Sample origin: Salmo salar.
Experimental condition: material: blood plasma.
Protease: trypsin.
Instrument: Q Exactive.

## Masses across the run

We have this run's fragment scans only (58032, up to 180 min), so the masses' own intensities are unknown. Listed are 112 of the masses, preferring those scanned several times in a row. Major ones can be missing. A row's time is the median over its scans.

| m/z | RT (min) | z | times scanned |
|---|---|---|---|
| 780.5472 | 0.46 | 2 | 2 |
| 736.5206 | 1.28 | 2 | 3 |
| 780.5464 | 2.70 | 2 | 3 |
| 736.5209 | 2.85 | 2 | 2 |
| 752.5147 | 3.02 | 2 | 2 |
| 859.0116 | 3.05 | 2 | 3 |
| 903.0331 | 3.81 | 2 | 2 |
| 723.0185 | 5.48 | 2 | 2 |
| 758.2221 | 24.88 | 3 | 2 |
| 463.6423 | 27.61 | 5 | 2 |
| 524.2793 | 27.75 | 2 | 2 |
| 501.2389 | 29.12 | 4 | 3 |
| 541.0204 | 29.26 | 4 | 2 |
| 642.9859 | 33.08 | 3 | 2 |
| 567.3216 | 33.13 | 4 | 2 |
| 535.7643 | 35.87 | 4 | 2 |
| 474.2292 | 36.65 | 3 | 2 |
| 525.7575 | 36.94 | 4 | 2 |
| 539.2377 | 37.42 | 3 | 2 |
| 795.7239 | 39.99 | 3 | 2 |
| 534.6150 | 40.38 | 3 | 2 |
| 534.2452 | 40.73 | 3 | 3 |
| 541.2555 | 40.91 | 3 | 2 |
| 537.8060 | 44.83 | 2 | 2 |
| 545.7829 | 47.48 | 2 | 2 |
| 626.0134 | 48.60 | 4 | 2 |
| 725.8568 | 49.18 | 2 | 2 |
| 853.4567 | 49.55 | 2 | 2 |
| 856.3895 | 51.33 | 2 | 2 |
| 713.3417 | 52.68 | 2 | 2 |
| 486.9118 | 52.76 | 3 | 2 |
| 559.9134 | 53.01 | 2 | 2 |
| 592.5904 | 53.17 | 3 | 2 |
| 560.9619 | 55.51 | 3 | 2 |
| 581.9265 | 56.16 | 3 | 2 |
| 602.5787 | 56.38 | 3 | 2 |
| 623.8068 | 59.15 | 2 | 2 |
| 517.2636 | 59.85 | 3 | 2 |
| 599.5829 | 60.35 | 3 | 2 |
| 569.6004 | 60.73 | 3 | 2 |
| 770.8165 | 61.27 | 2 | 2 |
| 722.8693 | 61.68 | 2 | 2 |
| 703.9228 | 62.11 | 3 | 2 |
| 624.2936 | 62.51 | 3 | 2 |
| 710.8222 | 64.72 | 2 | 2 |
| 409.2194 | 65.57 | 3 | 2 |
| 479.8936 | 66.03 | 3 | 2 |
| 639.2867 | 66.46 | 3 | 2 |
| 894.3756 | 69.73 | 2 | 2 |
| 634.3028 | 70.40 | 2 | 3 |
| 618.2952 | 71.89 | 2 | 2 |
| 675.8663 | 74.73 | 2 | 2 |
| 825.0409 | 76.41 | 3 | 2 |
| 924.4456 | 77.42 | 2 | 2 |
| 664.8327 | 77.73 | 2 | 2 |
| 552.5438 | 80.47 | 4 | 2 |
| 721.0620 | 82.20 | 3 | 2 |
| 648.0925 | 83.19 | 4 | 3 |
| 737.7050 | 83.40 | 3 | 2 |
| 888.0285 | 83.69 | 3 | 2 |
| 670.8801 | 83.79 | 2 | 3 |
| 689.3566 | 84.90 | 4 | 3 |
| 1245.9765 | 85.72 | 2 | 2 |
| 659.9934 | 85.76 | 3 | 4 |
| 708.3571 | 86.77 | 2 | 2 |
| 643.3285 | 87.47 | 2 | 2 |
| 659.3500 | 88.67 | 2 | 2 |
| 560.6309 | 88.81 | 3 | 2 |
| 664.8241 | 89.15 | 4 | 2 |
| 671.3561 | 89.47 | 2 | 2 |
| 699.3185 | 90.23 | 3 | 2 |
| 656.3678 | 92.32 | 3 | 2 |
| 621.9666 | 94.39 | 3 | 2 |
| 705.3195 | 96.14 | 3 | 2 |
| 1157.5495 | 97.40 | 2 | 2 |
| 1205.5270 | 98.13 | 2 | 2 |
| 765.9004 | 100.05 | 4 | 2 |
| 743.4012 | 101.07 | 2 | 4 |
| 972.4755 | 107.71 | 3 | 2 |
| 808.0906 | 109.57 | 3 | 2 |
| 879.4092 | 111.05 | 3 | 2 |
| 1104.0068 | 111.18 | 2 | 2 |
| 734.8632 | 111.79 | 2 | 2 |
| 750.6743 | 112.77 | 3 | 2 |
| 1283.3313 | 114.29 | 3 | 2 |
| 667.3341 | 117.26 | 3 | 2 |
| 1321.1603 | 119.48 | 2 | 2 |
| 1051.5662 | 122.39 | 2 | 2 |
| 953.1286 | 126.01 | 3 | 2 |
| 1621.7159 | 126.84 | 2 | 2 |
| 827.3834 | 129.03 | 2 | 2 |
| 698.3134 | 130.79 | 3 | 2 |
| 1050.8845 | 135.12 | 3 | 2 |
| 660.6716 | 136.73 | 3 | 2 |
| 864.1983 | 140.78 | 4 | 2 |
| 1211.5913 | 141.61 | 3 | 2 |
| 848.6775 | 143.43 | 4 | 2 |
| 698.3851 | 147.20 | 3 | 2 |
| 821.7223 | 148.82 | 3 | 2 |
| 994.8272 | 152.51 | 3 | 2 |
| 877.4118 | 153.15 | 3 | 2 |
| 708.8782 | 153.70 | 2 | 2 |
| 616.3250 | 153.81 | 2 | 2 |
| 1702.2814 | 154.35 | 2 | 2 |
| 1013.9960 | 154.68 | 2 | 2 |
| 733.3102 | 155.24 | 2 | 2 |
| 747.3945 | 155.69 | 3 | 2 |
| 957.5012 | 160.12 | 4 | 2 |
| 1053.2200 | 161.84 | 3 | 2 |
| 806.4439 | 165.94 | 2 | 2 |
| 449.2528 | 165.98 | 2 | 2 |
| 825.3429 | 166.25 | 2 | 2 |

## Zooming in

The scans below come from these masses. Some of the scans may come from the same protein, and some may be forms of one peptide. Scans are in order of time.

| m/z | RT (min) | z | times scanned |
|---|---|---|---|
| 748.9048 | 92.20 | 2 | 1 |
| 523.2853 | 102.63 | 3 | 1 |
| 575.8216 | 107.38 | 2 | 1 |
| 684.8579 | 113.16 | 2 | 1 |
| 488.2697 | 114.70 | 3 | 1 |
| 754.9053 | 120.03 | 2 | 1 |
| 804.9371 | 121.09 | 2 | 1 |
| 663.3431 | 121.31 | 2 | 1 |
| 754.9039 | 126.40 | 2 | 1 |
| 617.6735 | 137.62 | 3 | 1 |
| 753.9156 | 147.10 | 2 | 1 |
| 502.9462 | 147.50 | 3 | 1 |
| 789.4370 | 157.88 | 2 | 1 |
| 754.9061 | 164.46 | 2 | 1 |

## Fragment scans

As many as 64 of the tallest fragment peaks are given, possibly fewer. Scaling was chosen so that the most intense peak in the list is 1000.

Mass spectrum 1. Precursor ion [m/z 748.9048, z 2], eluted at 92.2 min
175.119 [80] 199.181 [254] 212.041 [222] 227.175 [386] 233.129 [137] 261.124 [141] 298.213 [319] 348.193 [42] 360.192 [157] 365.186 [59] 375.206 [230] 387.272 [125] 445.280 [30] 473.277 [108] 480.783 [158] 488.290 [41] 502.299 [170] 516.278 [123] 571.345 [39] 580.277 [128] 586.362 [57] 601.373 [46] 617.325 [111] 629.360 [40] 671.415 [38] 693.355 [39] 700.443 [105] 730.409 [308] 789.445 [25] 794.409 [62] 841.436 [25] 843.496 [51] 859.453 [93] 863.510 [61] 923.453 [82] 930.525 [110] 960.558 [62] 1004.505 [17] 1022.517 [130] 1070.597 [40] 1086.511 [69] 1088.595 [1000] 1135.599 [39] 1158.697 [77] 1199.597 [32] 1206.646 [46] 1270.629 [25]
Matched peaks: a2 at 199.181, b2 at 227.175, b3 at 298.213, int. ALY at 348.193, y3 at 365.186, y5-CH4SO at 516.278, y5 at 580.277, y6-CH4SO at 629.360, y6 at 693.355, y7-CH4SO at 730.409, y7 at 794.409, y8-CH4SO at 859.453, y8 at 923.453, y9-CH4SO at 1022.517, y9 at 1086.511, y10-CH4SO at 1135.599, y10 at 1199.597, y11 at 1270.629
Possible sequences: {"LLALYETISQAM(+15.99)K": "99%"}
Source protein: Apolipoprotein A-I isoform X1 (LOC100136573, A0A1S3NQ06)

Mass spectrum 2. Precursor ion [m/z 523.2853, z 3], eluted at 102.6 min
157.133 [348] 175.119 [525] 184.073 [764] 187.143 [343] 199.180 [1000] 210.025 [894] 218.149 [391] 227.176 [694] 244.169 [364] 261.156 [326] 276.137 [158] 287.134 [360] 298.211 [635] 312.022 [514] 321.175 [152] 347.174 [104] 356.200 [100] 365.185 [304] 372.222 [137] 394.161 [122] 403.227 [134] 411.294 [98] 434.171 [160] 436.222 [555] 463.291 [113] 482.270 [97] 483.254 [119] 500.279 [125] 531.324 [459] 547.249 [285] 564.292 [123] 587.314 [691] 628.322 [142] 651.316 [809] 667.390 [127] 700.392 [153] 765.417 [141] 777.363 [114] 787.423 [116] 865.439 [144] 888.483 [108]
Relative to scan 1, the neutral mass is about 71.04 Da heavier. Shared peaks include scan 1's b2 and b3. Shifted by that mass: that scan's y3 to 436.222 (y4 here), y5 to 651.316 (y6 here), y7 to 865.439 (y8 here).
Matched peaks: a2 at 199.180, y2 at 218.149, b2 at 227.176, int. SQA at 287.134, b3 at 298.211, y3-H2O at 347.174, y3 at 365.185, y4-CH4SO at 372.222, int. YET at 394.161, b4 at 411.294, int. SQAM(+15.99) at 434.171, y4 at 436.222, y5-CH4SO at 500.279, y5-NH3 at 547.249, y5 at 564.292, y6-CH4SO at 587.314, y6 at 651.316, y8 at 865.439
Possible sequences: {"LLALYETISQAM(+15.99)KA": "99%"}
Source protein: Apolipoprotein A-I isoform X1 (LOC100136573, A0A1S3NQ06)

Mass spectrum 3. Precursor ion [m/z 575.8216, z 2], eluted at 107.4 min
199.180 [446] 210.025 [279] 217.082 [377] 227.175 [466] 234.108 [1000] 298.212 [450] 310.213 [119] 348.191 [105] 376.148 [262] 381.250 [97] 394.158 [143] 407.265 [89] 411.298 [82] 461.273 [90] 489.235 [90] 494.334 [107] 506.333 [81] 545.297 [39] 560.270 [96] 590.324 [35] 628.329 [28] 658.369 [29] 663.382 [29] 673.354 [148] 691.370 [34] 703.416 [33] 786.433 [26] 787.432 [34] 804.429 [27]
Compared with scan 1, this peptide measures about 346.17 Da lighter. Recurring here: scan 1's b2 and b3. Shifted by that mass: scan 1's y5 to 234.108 (y2 here).
Matched peaks: a2 at 199.180, y2-NH3 at 217.082, b2 at 227.175, y2 at 234.108, b3 at 298.212, int. ALY at 348.191, int. YET-H2O at 376.148, int. YET at 394.158, b4 at 411.298, int. LALY at 461.273, b7-H2O at 786.433
Possible sequences: {"LLALYETISQ": "99%"}
Source protein: Apolipoprotein A-I isoform X1 (LOC100136573, A0A1S3NQ06)

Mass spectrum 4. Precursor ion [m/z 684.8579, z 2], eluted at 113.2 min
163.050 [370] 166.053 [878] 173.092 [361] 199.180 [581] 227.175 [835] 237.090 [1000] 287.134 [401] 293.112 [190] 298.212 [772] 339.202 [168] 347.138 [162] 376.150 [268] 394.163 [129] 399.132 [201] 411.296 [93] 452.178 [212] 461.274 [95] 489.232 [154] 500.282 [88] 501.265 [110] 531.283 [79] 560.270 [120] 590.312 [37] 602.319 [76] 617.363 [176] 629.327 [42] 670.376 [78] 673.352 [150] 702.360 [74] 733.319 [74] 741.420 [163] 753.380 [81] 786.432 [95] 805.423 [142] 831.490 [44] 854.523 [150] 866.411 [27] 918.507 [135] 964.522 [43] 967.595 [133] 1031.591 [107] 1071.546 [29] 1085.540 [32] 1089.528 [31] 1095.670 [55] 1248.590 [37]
Against scan 1, the neutral mass is about 128.09 Da lighter. Shared peaks include that scan's b2 and b3. Shifted by that mass: that scan's y3 to 237.090 (y2 here), y5 to 452.178 (y4 here).
Matched peaks: y1 at 166.053, y2-CH4SO at 173.092, a2 at 199.180, b2 at 227.175, y2 at 237.090, int. SQA at 287.134, int. YE at 293.112, b3 at 298.212, y3-H2O at 347.138, int. YET-H2O at 376.150, int. YET at 394.163, b4 at 411.296, y4 at 452.178, int. LALY at 461.274, y5-CH4SO at 501.265, b7-H2O at 786.432
Possible sequences: {"LLALYETISQAM(+15.99)": "99%"}
Source protein: Apolipoprotein A-I isoform X1 (LOC100136573, A0A1S3NQ06)

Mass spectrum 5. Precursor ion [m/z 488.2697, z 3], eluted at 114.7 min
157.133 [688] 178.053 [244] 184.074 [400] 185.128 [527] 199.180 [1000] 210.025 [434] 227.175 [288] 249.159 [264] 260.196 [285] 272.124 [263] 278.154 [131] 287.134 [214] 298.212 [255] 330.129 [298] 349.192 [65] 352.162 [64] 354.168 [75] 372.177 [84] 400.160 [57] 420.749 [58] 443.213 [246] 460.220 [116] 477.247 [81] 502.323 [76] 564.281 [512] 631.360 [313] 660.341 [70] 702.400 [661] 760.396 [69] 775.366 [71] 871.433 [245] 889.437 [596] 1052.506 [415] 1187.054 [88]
Against scan 1, this peptide measures about 34.01 Da lighter. Shared peaks include scan 1's b2 and b3. Shifted by that mass: scan 1's y7 to 760.396, y8 to 889.437, y9 to 1052.506.
Matched peaks: int. LA-CO at 157.133, int. LA at 185.128, a2 at 199.180, b2 at 227.175, y2 at 278.154, int. SQA at 287.134, b3 at 298.212, y3 at 349.192, y4-NH3 at 460.220, y4 at 477.247, y5 at 564.281, y6-NH3 at 660.341, y7 at 760.396, y8-H2O at 871.433, y8 at 889.437, y9 at 1052.506
Possible sequences: {"LLALYET(-18.01)ISQAMK": "65%", "LLALYE(-18.01)TISQAMK": "25%"}
The peaks do not settle the modification site.
Source protein: Apolipoprotein A-I isoform X1 (LOC100136573, A0A1S3NQ06)

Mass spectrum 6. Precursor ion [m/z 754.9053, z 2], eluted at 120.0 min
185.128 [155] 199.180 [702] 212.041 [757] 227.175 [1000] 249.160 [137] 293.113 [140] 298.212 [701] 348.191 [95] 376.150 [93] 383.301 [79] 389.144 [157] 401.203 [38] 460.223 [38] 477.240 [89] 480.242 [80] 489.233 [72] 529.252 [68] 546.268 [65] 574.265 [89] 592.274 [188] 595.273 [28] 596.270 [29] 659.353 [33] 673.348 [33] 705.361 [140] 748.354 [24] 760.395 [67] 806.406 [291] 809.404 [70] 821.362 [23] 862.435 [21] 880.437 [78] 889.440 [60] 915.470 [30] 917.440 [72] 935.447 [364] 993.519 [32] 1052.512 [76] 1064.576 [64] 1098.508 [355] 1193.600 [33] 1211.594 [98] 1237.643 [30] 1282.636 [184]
Against scan 1, the neutral mass is about 12.00 Da heavier. Shared peaks include that scan's b2 and b3. Shifted by that mass: scan 1's y5 to 592.274, y6 to 705.361, y7 to 806.406, y8 to 935.447, y9 to 1098.508.
Matched peaks: int. LA at 185.128, a2 at 199.180, b2 at 227.175, int. YE at 293.113, b3 at 298.212, int. ALY at 348.191, y4-NH3 at 460.223, y5-H2O at 574.265, y5 at 592.274, y6 at 705.361, y7 at 806.406, y8-H2O at 917.440, y8 at 935.447, y9 at 1098.508, y10 at 1211.594, y11 at 1282.636
Possible sequences: {"LLALYETIS(+27.99)QAMK": "90%"}
Source protein: Apolipoprotein A-I isoform X1 (LOC100136573, A0A1S3NQ06)

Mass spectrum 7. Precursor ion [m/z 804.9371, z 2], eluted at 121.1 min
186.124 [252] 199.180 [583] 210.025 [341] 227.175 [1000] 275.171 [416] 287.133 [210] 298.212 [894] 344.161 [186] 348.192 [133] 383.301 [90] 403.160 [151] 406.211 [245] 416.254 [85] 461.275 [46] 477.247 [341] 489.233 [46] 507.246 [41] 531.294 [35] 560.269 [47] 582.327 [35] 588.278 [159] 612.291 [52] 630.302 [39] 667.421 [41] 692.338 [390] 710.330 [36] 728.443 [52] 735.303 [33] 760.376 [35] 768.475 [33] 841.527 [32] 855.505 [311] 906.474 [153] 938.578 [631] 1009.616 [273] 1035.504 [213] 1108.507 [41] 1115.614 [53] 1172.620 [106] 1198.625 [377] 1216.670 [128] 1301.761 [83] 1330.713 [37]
Compared with scan 2, the neutral mass is about 41.03 Da heavier. Recurring here: that scan's b2 and b3. Shifted by that mass: that scan's y3 to 406.211, y4 to 477.247, y6 to 692.338, y8 to 906.474.
Matched peaks: a2 at 199.180, b2 at 227.175, y2 at 275.171, int. SQA at 287.133, b3 at 298.212, int. ALY at 348.192, y3 at 406.211, int. LALY at 461.275, y4 at 477.247, int. LYET at 507.246, y5-NH3 at 588.278, y6 at 692.338, y8 at 906.474, y9 at 1035.504
Possible sequences: {"LLALYETISQAMK(+57.02)A": "70%"}
Source protein: Apolipoprotein A-I isoform X1 (LOC100136573, A0A1S3NQ06), if the peptide is right

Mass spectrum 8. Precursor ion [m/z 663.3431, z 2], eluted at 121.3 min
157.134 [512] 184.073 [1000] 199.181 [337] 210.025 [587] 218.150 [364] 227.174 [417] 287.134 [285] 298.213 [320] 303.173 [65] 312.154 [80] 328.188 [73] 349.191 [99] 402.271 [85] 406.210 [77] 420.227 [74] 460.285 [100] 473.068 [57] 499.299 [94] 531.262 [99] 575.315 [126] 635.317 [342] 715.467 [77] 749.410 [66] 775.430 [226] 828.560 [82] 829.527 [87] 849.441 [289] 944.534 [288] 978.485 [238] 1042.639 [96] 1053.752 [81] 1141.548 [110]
Matched peaks: a2 at 157.134, y2 at 218.150, int. SQA at 287.134, y3 at 349.191, y4 at 420.227, y5-NH3 at 531.262, y6 at 635.317, y8 at 849.441, y9 at 978.485, y10 at 1141.548
Possible sequences: {"ALYETISQAMKA": "99%"}
Source protein: Apolipoprotein A-I isoform X1 (LOC100136573, A0A1S3NQ06)

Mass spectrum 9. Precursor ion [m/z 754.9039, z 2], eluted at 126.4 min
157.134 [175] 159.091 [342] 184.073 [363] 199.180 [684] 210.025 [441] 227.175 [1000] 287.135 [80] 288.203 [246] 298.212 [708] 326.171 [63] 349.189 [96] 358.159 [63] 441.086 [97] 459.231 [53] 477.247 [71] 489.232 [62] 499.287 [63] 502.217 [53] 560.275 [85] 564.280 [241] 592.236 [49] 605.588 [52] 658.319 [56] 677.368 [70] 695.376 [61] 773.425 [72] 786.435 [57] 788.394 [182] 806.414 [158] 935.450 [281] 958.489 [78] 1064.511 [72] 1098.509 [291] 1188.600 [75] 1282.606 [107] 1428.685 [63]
The same precursor as scan 6, but 6 min later. A modification may sit on another residue here, which would move the fragments between the two sites. Recurring here: scan 6's b2, b3, y7, y8 and y9.
Matched peaks: a2 at 199.180, b2 at 227.175, int. SQA at 287.135, b3 at 298.212, y3 at 349.189, y4 at 477.247, y5 at 564.280, y6 at 677.368, y7-H2O at 788.394, y7 at 806.414, y8 at 935.450, y9 at 1098.509
Possible sequences: {"LLALYET(+27.99)ISQAMK": "85%"}
Source protein: Apolipoprotein A-I isoform X1 (LOC100136573, A0A1S3NQ06)

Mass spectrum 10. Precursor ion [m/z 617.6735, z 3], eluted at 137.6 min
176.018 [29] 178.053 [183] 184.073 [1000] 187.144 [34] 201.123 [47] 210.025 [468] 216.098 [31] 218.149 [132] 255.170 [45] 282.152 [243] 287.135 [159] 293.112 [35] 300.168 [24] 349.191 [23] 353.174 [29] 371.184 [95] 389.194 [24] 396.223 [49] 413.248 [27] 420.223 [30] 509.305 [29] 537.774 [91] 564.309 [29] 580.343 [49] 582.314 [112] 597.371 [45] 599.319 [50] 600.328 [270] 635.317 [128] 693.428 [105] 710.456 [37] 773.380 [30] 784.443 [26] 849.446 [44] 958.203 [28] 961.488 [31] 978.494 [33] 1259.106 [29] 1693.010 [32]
Relative to scan 8, the neutral mass is about 525.33 Da heavier. Shared peaks include that scan's y2, y3, y4, y6, y8 and y9.
Matched peaks: y2-NH3 at 201.123, y2 at 218.149, b2-H2O at 282.152, int. SQA at 287.135, b2 at 300.168, y3 at 349.191, b3-NH3 at 396.223, b3 at 413.248, y4 at 420.223, b4-NH3 at 509.305, b5-NH3 at 580.343, b5 at 597.371, b10-NH3^2 at 600.328, y6 at 635.317, b6-NH3 at 693.428, b6 at 710.456, y8 at 849.446, y9 at 978.494
Possible sequences: {"(+43.01)-QKLLALYETISQAMKA": "50%", "QK(+43.01)LLALYETISQAMKA": "35%"}
The peaks do not settle the modification site.
Source protein: Apolipoprotein A-I isoform X1 (LOC100136573, A0A1S3NQ06)

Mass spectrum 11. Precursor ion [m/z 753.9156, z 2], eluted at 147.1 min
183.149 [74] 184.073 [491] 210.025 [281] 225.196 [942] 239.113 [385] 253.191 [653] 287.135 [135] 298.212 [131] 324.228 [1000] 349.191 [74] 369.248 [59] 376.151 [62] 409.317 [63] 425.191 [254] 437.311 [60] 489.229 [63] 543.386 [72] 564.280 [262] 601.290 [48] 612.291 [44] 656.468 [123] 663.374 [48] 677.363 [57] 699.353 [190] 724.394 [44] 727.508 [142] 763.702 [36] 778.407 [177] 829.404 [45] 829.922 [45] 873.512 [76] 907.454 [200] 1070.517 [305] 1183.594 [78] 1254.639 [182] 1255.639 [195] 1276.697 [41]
Compared with scan 9, this peptide measures about 1.98 Da lighter. Recurring here: scan 9's y3, y5 and y6.
Matched peaks: a2 at 225.196, b2 at 253.191, int. SQA at 287.135, int. LAL at 298.212, b3 at 324.228, y3 at 349.191, a4 at 409.317, b4 at 437.311, y5 at 564.280, y6 at 677.363, y7 at 778.407, y8 at 907.454, y9 at 1070.517, y10 at 1183.594, y11 at 1254.639, y11 iso1 at 1255.639
Possible sequences: {"(+26.02)-LLALYETISQAMK": "85%"}
Source protein: Apolipoprotein A-I isoform X1 (LOC100136573, A0A1S3NQ06)

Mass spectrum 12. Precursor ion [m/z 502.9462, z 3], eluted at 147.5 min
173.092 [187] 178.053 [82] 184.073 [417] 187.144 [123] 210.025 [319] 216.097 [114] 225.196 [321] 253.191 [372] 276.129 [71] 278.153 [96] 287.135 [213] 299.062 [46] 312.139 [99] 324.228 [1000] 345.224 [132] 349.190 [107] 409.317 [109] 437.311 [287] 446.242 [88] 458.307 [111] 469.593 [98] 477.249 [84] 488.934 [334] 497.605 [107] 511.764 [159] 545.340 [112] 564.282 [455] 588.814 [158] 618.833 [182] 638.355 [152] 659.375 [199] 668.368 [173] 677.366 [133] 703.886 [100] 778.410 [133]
The same neutral mass as scan 11, in a different charge state and at about the same time. Shared peaks include that scan's b2, b3, b4, y3, y5, y6 and y7.
Matched peaks: int. SQ at 216.097, a2 at 225.196, b2 at 253.191, y2 at 278.153, int. SQA at 287.135, b3 at 324.228, y3 at 349.190, a4 at 409.317, b4 at 437.311, y4 at 477.249, y5 at 564.282, y6 at 677.366, y7 at 778.410
Possible sequences: {"(+26.02)-LLALYETISQAMK": "90%"}
Source protein: Apolipoprotein A-I isoform X1 (LOC100136573, A0A1S3NQ06)

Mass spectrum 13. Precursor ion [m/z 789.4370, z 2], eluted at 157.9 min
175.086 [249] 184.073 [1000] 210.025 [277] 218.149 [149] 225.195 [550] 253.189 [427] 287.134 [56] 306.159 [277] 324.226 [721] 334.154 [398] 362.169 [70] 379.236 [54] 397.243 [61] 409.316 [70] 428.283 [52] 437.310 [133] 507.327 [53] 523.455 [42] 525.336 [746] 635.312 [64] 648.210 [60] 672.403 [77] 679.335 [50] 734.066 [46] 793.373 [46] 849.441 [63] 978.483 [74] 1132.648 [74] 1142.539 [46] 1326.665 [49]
Against scan 12, this peptide measures about 71.04 Da heavier. Recurring here: that scan's b2, b3 and b4. Moved by the same mass: scan 12's y5 to 635.312 (y6 here), y7 to 849.441 (y8 here).
Matched peaks: y2 at 218.149, a2 at 225.195, b2 at 253.189, int. SQA at 287.134, b3 at 324.226, a4 at 409.316, b4 at 437.310, y6 at 635.312, y8 at 849.441, y9 at 978.483
Possible sequences: {"(+26.02)-LLALYETISQAMKA": "85%"}
Source protein: Apolipoprotein A-I isoform X1 (LOC100136573, A0A1S3NQ06)

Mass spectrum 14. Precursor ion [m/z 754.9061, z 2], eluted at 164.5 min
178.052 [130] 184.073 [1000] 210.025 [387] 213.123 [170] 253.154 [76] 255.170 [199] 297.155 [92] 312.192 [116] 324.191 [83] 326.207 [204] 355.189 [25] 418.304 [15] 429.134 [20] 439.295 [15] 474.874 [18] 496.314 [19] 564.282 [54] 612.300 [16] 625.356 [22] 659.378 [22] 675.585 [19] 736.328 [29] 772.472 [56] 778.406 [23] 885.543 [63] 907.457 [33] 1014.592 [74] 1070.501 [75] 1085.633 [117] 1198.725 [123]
Against scan 12, the neutral mass is about 1.98 Da heavier. The peaks in common include that scan's y5 and y7. Shifted by that mass: scan 12's b2 to 255.170, b3 to 326.207, b4 to 439.295.
Matched peaks: b2 at 255.170, b3 at 326.207, b4 at 439.295, y5 at 564.282, y7 at 778.406, y8 at 907.457
Possible sequences: {"(+27.99)-LLALYETISQAMK": "85%"}
Source protein: Apolipoprotein A-I isoform X1 (LOC100136573, A0A1S3NQ06)

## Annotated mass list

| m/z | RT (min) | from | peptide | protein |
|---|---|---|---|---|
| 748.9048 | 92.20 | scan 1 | LLALYETISQAM(+15.99)K | Apolipoprotein A-I isoform X1 (A0A1S3NQ06) |
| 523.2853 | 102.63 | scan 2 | LLALYETISQAM(+15.99)KA | Apolipoprotein A-I isoform X1 (A0A1S3NQ06) |
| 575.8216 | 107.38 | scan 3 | LLALYETISQ | Apolipoprotein A-I isoform X1 (A0A1S3NQ06) |
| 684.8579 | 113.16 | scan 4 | LLALYETISQAM(+15.99) | Apolipoprotein A-I isoform X1 (A0A1S3NQ06) |
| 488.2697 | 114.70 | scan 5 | LLALYET(-18.01)ISQAMK (site uncertain) | Apolipoprotein A-I isoform X1 (A0A1S3NQ06) |
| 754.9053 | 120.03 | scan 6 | LLALYETIS(+27.99)QAMK | Apolipoprotein A-I isoform X1 (A0A1S3NQ06) |
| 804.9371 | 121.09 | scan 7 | LLALYETISQAMK(+57.02)A (uncertain) | Apolipoprotein A-I isoform X1 (A0A1S3NQ06), if the peptide is right |
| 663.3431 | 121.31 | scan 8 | ALYETISQAMKA | Apolipoprotein A-I isoform X1 (A0A1S3NQ06) |
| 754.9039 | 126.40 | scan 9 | LLALYET(+27.99)ISQAMK | Apolipoprotein A-I isoform X1 (A0A1S3NQ06) |
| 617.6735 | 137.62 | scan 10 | (+43.01)-QKLLALYETISQAMKA (site uncertain) | Apolipoprotein A-I isoform X1 (A0A1S3NQ06) |
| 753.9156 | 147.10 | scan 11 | (+26.02)-LLALYETISQAMK | Apolipoprotein A-I isoform X1 (A0A1S3NQ06) |
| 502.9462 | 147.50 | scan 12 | (+26.02)-LLALYETISQAMK | Apolipoprotein A-I isoform X1 (A0A1S3NQ06) |
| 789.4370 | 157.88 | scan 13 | (+26.02)-LLALYETISQAMKA | Apolipoprotein A-I isoform X1 (A0A1S3NQ06) |
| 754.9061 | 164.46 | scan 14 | (+27.99)-LLALYETISQAMK | Apolipoprotein A-I isoform X1 (A0A1S3NQ06) |

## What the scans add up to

- Scans 1, 2, 3, 4, 5, 6, 8, 9, 10, 11, 12, 13 and 14: 6 peptides of Apolipoprotein A-I isoform X1 (LOC100136573, A0A1S3NQ06). These scans cover residues 247-262 of its 262 residues. Scan 7 may belong here too.